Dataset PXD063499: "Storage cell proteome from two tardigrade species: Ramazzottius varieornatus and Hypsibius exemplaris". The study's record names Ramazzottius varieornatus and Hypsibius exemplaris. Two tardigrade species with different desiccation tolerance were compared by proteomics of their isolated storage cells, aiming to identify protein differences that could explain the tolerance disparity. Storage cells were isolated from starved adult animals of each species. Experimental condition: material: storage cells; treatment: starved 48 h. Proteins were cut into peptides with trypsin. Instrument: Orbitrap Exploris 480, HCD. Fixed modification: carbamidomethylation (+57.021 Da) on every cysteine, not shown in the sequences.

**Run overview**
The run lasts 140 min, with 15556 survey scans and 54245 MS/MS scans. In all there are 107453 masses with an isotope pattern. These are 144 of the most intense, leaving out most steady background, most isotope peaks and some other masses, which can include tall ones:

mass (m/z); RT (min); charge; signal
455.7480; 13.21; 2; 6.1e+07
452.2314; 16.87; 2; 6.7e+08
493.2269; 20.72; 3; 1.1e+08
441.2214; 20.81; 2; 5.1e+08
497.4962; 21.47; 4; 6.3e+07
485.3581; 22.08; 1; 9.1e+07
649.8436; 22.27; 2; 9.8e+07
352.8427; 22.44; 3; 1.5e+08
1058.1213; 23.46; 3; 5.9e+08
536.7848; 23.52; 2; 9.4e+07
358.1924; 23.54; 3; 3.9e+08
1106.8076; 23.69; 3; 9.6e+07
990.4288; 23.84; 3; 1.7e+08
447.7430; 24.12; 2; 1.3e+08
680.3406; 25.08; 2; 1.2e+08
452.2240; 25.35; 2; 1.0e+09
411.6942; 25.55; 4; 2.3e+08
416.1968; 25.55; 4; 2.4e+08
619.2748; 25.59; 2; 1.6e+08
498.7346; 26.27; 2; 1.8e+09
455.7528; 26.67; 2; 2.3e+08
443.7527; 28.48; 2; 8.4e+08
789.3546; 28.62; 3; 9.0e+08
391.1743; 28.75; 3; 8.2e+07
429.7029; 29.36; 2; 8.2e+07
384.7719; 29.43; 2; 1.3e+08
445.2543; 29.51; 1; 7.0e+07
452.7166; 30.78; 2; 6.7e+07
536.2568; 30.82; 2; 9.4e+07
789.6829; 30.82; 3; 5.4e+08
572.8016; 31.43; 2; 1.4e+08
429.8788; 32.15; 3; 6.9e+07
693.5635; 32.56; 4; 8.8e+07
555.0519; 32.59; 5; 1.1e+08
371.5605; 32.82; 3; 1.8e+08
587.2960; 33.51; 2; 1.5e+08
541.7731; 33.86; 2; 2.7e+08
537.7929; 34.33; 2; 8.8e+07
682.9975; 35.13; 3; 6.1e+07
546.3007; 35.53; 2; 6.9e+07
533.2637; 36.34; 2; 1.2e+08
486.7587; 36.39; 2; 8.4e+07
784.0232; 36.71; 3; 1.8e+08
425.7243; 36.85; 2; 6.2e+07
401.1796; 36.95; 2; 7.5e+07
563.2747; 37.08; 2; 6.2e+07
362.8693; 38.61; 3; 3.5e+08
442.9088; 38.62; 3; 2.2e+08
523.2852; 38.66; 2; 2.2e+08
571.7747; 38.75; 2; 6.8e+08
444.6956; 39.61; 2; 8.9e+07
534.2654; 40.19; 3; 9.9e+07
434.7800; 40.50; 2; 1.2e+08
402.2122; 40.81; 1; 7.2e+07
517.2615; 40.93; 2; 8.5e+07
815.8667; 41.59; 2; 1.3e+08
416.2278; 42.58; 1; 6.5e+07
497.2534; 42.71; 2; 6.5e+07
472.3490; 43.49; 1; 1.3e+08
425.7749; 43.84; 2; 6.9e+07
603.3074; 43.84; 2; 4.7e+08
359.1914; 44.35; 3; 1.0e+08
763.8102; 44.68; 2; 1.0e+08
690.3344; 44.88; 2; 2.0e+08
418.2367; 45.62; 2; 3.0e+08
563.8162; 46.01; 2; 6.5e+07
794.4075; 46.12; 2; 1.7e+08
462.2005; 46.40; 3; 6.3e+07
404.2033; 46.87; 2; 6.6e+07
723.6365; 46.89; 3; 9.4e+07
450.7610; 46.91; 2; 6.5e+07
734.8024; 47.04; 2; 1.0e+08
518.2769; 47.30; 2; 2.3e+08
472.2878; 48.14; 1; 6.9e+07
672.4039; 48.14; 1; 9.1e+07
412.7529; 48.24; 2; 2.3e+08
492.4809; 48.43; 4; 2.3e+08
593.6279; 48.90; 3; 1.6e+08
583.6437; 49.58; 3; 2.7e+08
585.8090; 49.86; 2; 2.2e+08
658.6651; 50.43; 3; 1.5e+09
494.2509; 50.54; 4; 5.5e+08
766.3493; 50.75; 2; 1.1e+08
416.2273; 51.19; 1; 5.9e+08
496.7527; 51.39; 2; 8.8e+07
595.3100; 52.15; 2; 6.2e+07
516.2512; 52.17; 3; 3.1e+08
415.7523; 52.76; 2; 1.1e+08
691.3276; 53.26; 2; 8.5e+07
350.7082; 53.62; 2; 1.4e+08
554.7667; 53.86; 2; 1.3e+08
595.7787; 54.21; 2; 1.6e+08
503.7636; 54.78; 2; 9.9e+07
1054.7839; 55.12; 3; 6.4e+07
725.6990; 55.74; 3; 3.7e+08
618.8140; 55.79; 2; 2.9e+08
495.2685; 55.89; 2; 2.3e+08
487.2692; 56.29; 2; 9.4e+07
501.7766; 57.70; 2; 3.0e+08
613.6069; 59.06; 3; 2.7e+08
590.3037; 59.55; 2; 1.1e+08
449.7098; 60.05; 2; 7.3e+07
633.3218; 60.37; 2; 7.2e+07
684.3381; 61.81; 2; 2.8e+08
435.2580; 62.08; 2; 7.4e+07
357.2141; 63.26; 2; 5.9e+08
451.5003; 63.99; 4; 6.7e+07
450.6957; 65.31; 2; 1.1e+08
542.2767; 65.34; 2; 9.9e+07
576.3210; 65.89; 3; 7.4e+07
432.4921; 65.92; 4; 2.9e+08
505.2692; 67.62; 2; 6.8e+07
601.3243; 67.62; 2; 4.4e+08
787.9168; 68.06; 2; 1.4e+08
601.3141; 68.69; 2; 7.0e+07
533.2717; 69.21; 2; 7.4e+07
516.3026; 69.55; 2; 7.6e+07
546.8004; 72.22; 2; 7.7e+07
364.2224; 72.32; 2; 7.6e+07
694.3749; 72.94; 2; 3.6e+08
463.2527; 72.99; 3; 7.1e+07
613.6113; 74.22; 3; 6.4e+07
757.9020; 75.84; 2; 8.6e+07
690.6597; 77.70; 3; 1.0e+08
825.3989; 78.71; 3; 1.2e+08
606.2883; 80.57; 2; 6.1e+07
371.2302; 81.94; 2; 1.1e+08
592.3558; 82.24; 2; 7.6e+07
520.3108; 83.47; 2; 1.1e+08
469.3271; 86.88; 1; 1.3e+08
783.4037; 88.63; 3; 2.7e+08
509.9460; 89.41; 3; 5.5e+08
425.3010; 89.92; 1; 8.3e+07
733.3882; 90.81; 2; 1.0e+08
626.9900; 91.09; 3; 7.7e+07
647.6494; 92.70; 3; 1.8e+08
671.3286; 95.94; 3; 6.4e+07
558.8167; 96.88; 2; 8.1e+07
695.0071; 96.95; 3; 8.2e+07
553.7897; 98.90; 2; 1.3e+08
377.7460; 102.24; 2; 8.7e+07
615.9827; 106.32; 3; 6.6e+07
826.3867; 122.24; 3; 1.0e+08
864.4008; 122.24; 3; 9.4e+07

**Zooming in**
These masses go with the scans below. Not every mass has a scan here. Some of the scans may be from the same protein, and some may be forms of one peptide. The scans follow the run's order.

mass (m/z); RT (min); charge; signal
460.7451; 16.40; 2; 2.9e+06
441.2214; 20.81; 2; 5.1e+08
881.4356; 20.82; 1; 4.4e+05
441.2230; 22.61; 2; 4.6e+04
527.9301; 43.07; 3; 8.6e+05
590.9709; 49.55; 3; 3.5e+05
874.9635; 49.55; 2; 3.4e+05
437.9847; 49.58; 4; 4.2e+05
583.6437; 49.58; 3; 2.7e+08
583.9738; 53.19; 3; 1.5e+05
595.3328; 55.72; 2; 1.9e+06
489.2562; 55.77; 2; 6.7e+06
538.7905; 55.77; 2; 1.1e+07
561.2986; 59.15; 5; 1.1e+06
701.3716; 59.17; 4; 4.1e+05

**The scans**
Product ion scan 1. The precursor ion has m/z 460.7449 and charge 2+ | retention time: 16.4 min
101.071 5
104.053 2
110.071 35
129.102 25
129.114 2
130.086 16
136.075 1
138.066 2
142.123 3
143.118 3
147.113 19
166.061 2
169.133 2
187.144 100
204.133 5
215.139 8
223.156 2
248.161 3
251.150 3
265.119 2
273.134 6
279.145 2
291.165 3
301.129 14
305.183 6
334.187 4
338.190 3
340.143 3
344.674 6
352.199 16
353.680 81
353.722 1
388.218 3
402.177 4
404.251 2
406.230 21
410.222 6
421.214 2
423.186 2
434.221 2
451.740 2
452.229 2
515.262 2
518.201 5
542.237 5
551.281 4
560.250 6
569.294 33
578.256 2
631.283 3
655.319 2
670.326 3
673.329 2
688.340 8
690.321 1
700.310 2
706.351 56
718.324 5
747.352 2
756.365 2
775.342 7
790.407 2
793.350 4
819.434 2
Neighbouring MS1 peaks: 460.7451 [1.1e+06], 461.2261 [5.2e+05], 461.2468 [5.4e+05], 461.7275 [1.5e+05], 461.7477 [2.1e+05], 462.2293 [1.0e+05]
Interpreted peaks:
mz,ion
147.113,y1
248.161,y2
305.183,y3
406.230,y4
569.294,y5
706.351,y6
353.680,y6(2+)
819.434,y7
410.222,y7(2+)
215.139,b2
352.199,b3
515.262,b4
673.329,b6
129.102,y1-18
130.086,y1-17
388.218,y4-18
551.281,y5-18
688.340,y6-18
344.674,y6-18(2+)
334.187,b3-18
655.319,b6-18
756.365,b7-18
187.144,a2
451.740,precursor-18(2+)
452.229,precursor-17(2+)
223.156,int IH-28
251.150,int IH
265.119,int YT
273.134,int HY-28
301.129,int HY
402.177,int HYT
423.186,int YTGT
110.071,immonium H
136.075,immonium Y
Best hit: TIHYTGTK
Reliability: secure
From: SAHS8 (RvY_02430-1, A0A1D1UJQ1)

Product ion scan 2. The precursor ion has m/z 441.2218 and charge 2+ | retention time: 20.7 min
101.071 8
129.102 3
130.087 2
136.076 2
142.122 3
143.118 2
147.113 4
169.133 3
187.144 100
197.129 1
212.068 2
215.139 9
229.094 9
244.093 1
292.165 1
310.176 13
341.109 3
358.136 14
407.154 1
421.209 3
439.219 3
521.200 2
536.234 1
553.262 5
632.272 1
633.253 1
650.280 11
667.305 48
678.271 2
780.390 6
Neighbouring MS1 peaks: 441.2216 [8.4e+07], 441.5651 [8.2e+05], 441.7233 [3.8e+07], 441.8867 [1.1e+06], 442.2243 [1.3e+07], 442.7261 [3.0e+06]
Interpreted peaks:
mz,ion
147.113,y1
310.176,y2
439.219,y3
553.262,y4
667.305,y5
780.390,y6
215.139,b2
129.102,y1-18
130.087,y1-17
292.165,y2-18
421.209,y3-18
536.234,y4-17
650.280,y5-17
197.129,b2-18
187.144,a2
229.094,int NN
244.093,int NE
358.136,int NNE
407.154,int NEY
521.200,int NNEY
136.076,immonium Y
Best hit: TINNEYK
Reliability: secure
From: SAHS8 (RvY_02430-1, A0A1D1UJQ1)

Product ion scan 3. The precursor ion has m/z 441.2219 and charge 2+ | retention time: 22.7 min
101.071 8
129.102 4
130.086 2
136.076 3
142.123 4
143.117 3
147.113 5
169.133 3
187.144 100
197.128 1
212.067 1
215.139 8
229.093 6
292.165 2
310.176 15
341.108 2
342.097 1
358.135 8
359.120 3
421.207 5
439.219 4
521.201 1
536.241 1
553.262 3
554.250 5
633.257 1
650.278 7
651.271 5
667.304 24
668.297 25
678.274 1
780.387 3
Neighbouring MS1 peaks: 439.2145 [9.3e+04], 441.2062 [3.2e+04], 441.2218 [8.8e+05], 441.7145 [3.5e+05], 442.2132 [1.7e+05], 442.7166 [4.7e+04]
The same precursor as scan 2, but 2 min later. The peaks in common include that scan's b2, y1, y2, y3, y4, y5 and y6.
Interpreted peaks:
mz,ion
147.113,y1
310.176,y2
439.219,y3
553.262,y4
667.304,y5
780.387,y6
215.139,b2
129.102,y1-18
130.086,y1-17
292.165,y2-18
421.207,y3-18
536.241,y4-17
650.278,y5-17
197.128,b2-18
187.144,a2
229.093,int NN
358.135,int NNE
521.201,int NNEY
136.076,immonium Y
Best hit: TINNEYK
Reliability: secure
From: SAHS8 (RvY_02430-1, A0A1D1UJQ1)

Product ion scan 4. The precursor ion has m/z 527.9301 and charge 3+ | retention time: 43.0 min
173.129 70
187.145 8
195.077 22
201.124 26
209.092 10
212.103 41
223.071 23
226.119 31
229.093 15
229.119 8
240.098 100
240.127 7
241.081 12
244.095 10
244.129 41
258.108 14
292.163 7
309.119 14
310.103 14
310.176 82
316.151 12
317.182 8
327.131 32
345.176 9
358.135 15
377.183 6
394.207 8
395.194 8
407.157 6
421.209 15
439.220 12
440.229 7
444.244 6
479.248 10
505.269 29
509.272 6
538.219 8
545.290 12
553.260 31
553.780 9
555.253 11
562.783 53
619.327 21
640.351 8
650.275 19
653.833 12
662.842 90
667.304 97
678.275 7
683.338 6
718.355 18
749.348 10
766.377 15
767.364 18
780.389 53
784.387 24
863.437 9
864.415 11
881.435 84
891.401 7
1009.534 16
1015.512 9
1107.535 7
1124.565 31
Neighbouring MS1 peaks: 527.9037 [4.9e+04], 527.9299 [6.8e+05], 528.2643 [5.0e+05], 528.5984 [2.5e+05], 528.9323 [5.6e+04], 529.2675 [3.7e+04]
Relative to scan 3, this peptide measures about 700.34 Da heavier. Recurring here: scan 3's y2, y3, y4, y5 and y6.
Interpreted peaks:
mz,ion
310.176,y2
439.220,y3
553.260,y4
667.304,y5
780.389,y6
881.435,y7
1009.534,y8
505.269,y8(2+)
1124.565,y9
562.783,y9(2+)
619.327,y10(2+)
662.842,y11(2+)
258.108,b2
292.163,y2-18
421.209,y3-18
650.275,y5-17
864.415,y7-17
1107.535,y9-17
553.780,y9-18(2+)
653.833,y11-18(2+)
718.355,y12-17(2+)
240.098,b2-18
241.081,b2-17
327.131,b3-18
683.338,b6-18
784.387,b7-18
173.129,int SL-28
201.124,int SL
229.093,int NN
229.119,int LD
244.095,int NE
244.129,int DK
316.151,int SLD
345.176,int DKT
358.135,int NNE
407.157,int NEY
444.244,int SLDK
Best hit: EQSLDKTINNEYK
Reliability: secure
From: SAHS8 (RvY_02430-1, A0A1D1UJQ1)

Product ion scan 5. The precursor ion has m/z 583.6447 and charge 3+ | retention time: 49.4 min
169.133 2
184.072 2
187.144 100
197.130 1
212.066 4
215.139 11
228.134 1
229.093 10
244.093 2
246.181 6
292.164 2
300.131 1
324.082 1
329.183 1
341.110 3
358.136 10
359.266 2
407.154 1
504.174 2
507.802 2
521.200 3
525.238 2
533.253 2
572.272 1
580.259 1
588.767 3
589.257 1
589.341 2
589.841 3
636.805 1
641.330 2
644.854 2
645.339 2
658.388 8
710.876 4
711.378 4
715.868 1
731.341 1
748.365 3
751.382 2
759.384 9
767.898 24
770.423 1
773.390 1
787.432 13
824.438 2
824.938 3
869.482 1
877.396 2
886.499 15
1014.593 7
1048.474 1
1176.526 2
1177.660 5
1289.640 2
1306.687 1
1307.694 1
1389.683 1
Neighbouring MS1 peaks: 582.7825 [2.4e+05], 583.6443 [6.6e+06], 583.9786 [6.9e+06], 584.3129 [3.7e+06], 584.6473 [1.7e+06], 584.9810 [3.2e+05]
Relative to scan 3, this peptide measures about 867.48 Da heavier. The peaks in common include scan 3's b2. Shifted by that mass: that scan's y1 to 1014.593 (y9 here), y2 to 1177.660 (y10 here).
Interpreted peaks:
mz,ion
246.181,y2
359.266,y3
658.388,y6
787.432,y7
886.499,y8
1014.593,y9
507.802,y9(2+)
1177.660,y10
710.876,y12(2+)
767.898,y13(2+)
824.438,y14(2+)
215.139,b2
329.183,b3
572.272,b5
869.482,y8-17
644.854,y11-18(2+)
645.339,y11-17(2+)
759.384,y13-17(2+)
197.130,b2-18
187.144,a2
228.134,int IN
229.093,int NN
244.093,int NE
292.164,int YK
300.131,int GNQ
358.136,int NNE
407.154,int NEY
521.200,int NNEY
711.378,y12(2+) iso1
824.938,y14(2+) iso1
Best hit: TINNEYKVEGNQLVK
Reliability: secure
From: SAHS8 (RvY_02430-1, A0A1D1UJQ1)

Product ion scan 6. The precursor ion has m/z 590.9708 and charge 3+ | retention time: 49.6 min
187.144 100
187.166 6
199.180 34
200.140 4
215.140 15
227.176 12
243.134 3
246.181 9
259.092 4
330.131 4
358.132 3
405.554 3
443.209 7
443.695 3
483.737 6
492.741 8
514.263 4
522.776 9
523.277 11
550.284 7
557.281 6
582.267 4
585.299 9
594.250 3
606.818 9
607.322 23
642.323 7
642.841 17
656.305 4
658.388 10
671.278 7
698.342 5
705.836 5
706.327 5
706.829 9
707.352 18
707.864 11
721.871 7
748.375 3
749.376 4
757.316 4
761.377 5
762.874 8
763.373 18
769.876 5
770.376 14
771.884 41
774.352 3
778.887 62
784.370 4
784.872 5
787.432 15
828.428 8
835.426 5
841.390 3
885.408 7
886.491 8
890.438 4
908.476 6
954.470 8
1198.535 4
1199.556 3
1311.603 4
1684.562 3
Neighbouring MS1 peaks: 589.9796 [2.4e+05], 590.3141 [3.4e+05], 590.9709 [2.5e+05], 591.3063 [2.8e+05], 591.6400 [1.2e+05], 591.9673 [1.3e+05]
Compared with scan 5, the neutral mass is about 21.98 Da heavier. Shared peaks include that scan's b2, y2, y6, y7 and y8. Moved by the same mass, divided by the ion's charge: scan 5's b5 to 594.250, y12(2+) to 721.871, y13(2+) to 778.887, y14(2+) to 835.426.
Interpreted peaks:
mz,ion
246.181,y2
658.388,y6
787.432,y7
886.491,y8
721.871,y12(2+)
778.887,y13(2+)
835.426,y14(2+)
215.140,b2
594.250,b5
757.316,b6
885.408,b7
443.209,b7(2+)
492.741,b8(2+)
706.829,b12(2+)
763.373,b13(2+)
769.876,y13-18(2+)
770.376,y13-17(2+)
483.737,b8-18(2+)
187.144,a2
585.299,precursor-17(3+)
Best hit: TINNEYKVEGNQLVK with a sodium ion in place of a proton (+21.982 Da) (unlocalised)
Reliability: probable
From: SAHS8 (RvY_02430-1, A0A1D1UJQ1)

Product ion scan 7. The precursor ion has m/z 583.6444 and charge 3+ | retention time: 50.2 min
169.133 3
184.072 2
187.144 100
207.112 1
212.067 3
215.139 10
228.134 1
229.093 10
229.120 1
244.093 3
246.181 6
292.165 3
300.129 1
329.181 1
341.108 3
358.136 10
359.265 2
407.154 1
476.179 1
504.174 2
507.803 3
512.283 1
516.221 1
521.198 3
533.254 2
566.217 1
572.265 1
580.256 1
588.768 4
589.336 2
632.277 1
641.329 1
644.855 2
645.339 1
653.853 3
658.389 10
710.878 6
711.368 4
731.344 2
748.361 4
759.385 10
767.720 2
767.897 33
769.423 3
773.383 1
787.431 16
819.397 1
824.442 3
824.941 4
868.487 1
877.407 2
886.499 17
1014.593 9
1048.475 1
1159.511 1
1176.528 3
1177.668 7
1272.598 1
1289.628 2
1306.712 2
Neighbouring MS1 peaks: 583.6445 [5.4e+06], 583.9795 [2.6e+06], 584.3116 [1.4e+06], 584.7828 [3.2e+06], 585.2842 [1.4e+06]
Same precursor as scan 5. Recurring here: that scan's y7, y8, y9, y9(2+), y10, y12(2+), y13(2+) and y14(2+).
Interpreted peaks:
mz,ion
246.181,y2
359.265,y3
658.389,y6
787.431,y7
886.499,y8
1014.593,y9
507.803,y9(2+)
1177.668,y10
589.336,y10(2+)
1306.712,y11
653.853,y11(2+)
710.878,y12(2+)
767.897,y13(2+)
824.442,y14(2+)
215.139,b2
329.181,b3
572.265,b5
769.423,y7-18
868.487,y8-18
644.855,y11-18(2+)
645.339,y11-17(2+)
759.385,y13-17(2+)
187.144,a2
228.134,int IN
229.093,int NN
229.120,int VE
244.093,int NE
292.165,int YK
300.129,int GNQ
358.136,int NNE
407.154,int NEY
521.198,int NNEY
824.941,y14(2+) iso1
Best hit: TINNEYKVEGNQLVK
Reliability: secure
From: SAHS8 (RvY_02430-1, A0A1D1UJQ1)

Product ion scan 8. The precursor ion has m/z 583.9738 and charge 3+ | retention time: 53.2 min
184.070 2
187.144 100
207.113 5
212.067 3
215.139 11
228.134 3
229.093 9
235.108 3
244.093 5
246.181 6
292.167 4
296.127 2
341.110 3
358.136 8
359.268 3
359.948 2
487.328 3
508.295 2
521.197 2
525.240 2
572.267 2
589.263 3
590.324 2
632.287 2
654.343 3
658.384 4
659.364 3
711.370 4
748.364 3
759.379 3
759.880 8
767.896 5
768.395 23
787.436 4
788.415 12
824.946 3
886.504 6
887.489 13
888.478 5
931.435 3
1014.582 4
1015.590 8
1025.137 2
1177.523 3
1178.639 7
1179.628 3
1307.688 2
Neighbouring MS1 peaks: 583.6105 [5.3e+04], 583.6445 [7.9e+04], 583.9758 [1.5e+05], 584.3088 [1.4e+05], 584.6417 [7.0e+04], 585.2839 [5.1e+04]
Against scan 5, the neutral mass is about 0.99 Da heavier. Recurring here: scan 5's b2, b5, y2 and y3. Shifted by that mass, divided by the ion's charge: that scan's y6 to 659.364, y7 to 788.415, y8 to 887.489, y9 to 1015.590, y9(2+) to 508.295.
Interpreted peaks:
mz,ion
246.181,y2
359.268,y3
487.328,y4
659.364,y6
788.415,y7
887.489,y8
1015.590,y9
508.295,y9(2+)
1178.639,y10
1307.688,y11
654.343,y11(2+)
711.370,y12(2+)
768.395,y13(2+)
824.946,y14(2+)
215.139,b2
572.267,b5
632.287,b11(2+)
759.379,y13-18(2+)
759.880,y13-17(2+)
187.144,a2
228.134,int IN
229.093,int NN
244.093,int NE
292.167,int YK
358.136,int NNE
521.197,int NNEY
Best hit: TINNEYKVEGN[Deamidated]QLVK
Reliability: probable
From: SAHS8 (RvY_02430-1, A0A1D1UJQ1)

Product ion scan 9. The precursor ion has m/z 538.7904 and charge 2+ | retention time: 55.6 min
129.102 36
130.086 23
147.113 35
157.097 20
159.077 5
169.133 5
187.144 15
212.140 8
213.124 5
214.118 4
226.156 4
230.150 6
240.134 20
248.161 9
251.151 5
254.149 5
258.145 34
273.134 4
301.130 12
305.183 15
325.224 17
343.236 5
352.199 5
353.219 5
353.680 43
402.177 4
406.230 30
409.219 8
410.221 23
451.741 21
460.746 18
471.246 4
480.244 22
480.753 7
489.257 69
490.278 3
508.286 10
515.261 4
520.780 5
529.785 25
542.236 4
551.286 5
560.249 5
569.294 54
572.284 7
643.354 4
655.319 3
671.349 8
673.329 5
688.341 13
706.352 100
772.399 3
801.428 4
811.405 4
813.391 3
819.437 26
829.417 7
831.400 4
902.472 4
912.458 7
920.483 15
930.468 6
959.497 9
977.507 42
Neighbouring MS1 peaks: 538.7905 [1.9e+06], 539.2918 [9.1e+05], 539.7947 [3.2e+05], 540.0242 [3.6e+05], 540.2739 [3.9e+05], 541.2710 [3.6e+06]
Against scan 1, the neutral mass is about 156.09 Da heavier. The peaks in common include that scan's y2, y3, y4, y5, y6, y6(2+), y7 and y7(2+). Moved by the same mass: scan 1's b3 to 508.286 (b5 here), b4 to 671.349 (b6 here), b6 to 829.417 (b8 here).
Interpreted peaks:
mz,ion
147.113,y1
248.161,y2
305.183,y3
406.230,y4
569.294,y5
706.352,y6
353.680,y6(2+)
819.437,y7
410.221,y7(2+)
920.483,y8
460.746,y8(2+)
977.507,y9
489.257,y9(2+)
157.097,b2
258.145,b3
508.286,b5
671.349,b6
772.399,b7
829.417,b8
930.468,b9
130.086,y1-17
551.286,y5-18
688.341,y6-18
801.428,y7-18
902.472,y8-18
451.741,y8-18(2+)
959.497,y9-18
240.134,b3-18
353.219,b4-18
490.278,b5-18
811.405,b8-18
912.458,b9-18
129.102,a2
230.150,a3
643.354,a6
529.785,precursor-18(2+)
159.077,int GT
251.151,int IH
273.134,int HY-28
301.130,int HY
352.199,int TIH
402.177,int HYT
409.219,int GTIH
515.261,int TIHY
Best hit: VGTIHYTGTK
Reliability: secure
From: SAHS8 (RvY_02430-1, A0A1D1UJQ1)

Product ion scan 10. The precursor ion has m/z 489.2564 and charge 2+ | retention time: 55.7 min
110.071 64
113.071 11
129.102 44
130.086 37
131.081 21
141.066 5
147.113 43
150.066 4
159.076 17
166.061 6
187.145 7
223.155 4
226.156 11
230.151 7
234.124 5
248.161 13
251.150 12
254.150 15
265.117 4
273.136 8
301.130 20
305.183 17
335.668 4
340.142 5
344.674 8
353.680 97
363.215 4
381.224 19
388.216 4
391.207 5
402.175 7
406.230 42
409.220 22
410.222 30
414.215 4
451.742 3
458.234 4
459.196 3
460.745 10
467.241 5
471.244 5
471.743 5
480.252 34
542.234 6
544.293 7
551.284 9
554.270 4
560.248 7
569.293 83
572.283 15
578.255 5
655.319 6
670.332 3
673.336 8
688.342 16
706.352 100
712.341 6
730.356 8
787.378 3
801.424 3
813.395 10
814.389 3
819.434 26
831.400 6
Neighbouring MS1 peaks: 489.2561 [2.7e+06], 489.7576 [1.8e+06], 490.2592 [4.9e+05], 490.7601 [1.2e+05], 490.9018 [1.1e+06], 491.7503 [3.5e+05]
Compared with scan 1, the neutral mass is about 57.02 Da heavier. Recurring here: scan 1's y2, y3, y4, y5, y6, y6(2+), y7 and y7(2+). Moved by the same mass: scan 1's b3 to 409.220 (b4 here), b4 to 572.283 (b5 here), b6 to 730.356 (b7 here).
Interpreted peaks:
mz,ion
147.113,y1
248.161,y2
305.183,y3
406.230,y4
569.293,y5
706.352,y6
353.680,y6(2+)
819.434,y7
410.222,y7(2+)
460.745,y8(2+)
159.076,b2
409.220,b4
572.283,b5
673.336,b6
730.356,b7
831.400,b8
129.102,y1-18
130.086,y1-17
230.151,y2-18
388.216,y4-18
551.284,y5-18
688.342,y6-18
344.674,y6-18(2+)
801.424,y7-18
451.742,y8-18(2+)
141.066,b2-18
254.150,b3-18
391.207,b4-18
554.270,b5-18
655.319,b6-18
712.341,b7-18
813.395,b8-18
131.081,a2
381.224,a4
480.252,precursor-18(2+)
223.155,int IH-28
251.150,int IH
265.117,int YT
273.136,int HY-28
301.130,int HY
402.175,int HYT
414.215,int IHY
459.196,int HYTG
110.071,immonium H
Best hit: GTIHYTGTK
Reliability: secure
From: SAHS8 (RvY_02430-1, A0A1D1UJQ1)

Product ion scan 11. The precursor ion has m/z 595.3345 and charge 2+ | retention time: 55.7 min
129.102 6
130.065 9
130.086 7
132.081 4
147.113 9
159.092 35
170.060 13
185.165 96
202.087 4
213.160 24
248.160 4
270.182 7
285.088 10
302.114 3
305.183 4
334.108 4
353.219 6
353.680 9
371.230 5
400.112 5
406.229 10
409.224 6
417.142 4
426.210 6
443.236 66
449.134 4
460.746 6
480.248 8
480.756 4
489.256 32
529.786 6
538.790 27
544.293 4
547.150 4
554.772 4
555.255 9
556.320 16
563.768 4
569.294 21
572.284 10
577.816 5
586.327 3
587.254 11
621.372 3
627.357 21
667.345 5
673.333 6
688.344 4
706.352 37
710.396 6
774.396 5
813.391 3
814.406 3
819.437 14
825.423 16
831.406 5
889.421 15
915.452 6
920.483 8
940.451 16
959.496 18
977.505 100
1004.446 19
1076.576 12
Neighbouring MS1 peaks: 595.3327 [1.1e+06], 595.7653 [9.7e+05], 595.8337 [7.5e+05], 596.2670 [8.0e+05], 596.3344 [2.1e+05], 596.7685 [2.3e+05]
Compared with scan 9, the neutral mass is about 113.09 Da heavier. The peaks in common include that scan's y5, y6, y6(2+), y7, y8, y8(2+), y9 and y9(2+). Moved by the same mass: scan 9's b2 to 270.182 (b3 here), b3 to 371.230 (b4 here), b5 to 621.372 (b6 here).
Interpreted peaks:
mz,ion
147.113,y1
248.160,y2
305.183,y3
406.229,y4
569.294,y5
706.352,y6
353.680,y6(2+)
819.437,y7
920.483,y8
460.746,y8(2+)
977.505,y9
489.256,y9(2+)
1076.576,y10
538.790,y10(2+)
213.160,b2
270.182,b3
371.230,b4
621.372,b6
129.102,y1-18
130.086,y1-17
688.344,y6-18
959.496,y9-18
480.248,y9-18(2+)
529.786,y10-18(2+)
353.219,b4-18
185.165,a2
586.327,precursor-18(2+)
Best hit: LVGTIHYTGTK
Reliability: secure
From: SAHS8 (RvY_02430-1, A0A1D1UJQ1)

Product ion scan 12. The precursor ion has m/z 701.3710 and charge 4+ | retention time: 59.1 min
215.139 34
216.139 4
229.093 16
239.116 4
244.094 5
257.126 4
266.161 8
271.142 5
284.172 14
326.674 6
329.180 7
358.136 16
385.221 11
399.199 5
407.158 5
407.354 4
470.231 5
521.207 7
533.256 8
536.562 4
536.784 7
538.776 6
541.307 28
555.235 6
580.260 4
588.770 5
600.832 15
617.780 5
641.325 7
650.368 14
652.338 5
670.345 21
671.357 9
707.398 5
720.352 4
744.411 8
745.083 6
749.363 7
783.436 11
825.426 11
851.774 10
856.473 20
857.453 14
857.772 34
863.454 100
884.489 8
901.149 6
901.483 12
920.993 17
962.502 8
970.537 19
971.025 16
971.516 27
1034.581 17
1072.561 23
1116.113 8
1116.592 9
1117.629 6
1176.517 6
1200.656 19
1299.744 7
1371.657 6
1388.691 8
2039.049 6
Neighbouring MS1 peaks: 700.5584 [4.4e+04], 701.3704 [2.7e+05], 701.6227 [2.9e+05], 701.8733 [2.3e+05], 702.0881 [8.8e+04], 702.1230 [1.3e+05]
Relative to scan 5, this peptide measures about 1053.54 Da heavier. Recurring here: that scan's b2 and b3. Shifted by that mass, divided by the ion's charge: that scan's y2 to 1299.744 (y12 here), y9(2+) to 1034.581 (y19(2+) here).
Interpreted peaks:
mz,ion
284.172,y2
385.221,y3
541.307,y5
670.345,y6
783.436,y7
884.489,y8
971.516,y9
1072.561,y10
536.784,y10(2+)
1200.656,y11
600.832,y11(2+)
1299.744,y12
650.368,y12(2+)
856.473,y16(2+)
920.993,y17(2+)
970.537,y18(2+)
1034.581,y19(2+)
1116.113,y20(2+)
744.411,y20(3+)
825.426,y22(3+)
863.454,y23(3+)
901.149,y24(3+)
215.139,b2
329.180,b3
962.502,b8
266.161,y2-18
652.338,y6-18
326.674,y6-18(2+)
555.235,b5-17
857.453,b15-17(2+)
229.093,int NN
239.116,int TH
244.094,int NE
358.136,int NNE
407.158,int NEY
901.483,y24(3+) iso1
Best hit: TINNEYKVEGNQLVKTSTLEGVTHK
Reliability: secure
From: SAHS8 (RvY_02430-1, A0A1D1UJQ1)

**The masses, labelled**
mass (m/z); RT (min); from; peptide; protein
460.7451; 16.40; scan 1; TIHYTGTK; SAHS8 (A0A1D1UJQ1)
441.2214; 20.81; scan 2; TINNEYK; SAHS8 (A0A1D1UJQ1)
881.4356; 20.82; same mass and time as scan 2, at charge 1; TINNEYK; SAHS8 (A0A1D1UJQ1)
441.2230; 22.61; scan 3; TINNEYK; SAHS8 (A0A1D1UJQ1)
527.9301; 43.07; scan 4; EQSLDKTINNEYK; SAHS8 (A0A1D1UJQ1)
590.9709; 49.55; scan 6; TINNEYKVEGNQLVK with a sodium ion in place of a proton (+21.982 Da) (unlocalised); SAHS8 (A0A1D1UJQ1)
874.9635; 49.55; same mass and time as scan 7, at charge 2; TINNEYKVEGNQLVK; SAHS8 (A0A1D1UJQ1)
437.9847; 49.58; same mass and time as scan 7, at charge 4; TINNEYKVEGNQLVK; SAHS8 (A0A1D1UJQ1)
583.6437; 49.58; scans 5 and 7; TINNEYKVEGNQLVK; SAHS8 (A0A1D1UJQ1)
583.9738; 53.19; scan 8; TINNEYKVEGN[Deamidated]QLVK; SAHS8 (A0A1D1UJQ1)
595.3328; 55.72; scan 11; LVGTIHYTGTK; SAHS8 (A0A1D1UJQ1)
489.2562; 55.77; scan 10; GTIHYTGTK; SAHS8 (A0A1D1UJQ1)
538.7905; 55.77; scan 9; VGTIHYTGTK; SAHS8 (A0A1D1UJQ1)
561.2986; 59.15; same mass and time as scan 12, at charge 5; TINNEYKVEGNQLVKTSTLEGVTHK; SAHS8 (A0A1D1UJQ1)
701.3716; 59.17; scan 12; TINNEYKVEGNQLVKTSTLEGVTHK; SAHS8 (A0A1D1UJQ1)

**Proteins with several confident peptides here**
- Scans 1, 2, 3, 4, 5, 6, 7, 8, 9, 10, 11 and 12: 8 peptides of SAHS8 (RvY_02430-1, A0A1D1UJQ1). These scans cover residues 125-166 of its 173 residues.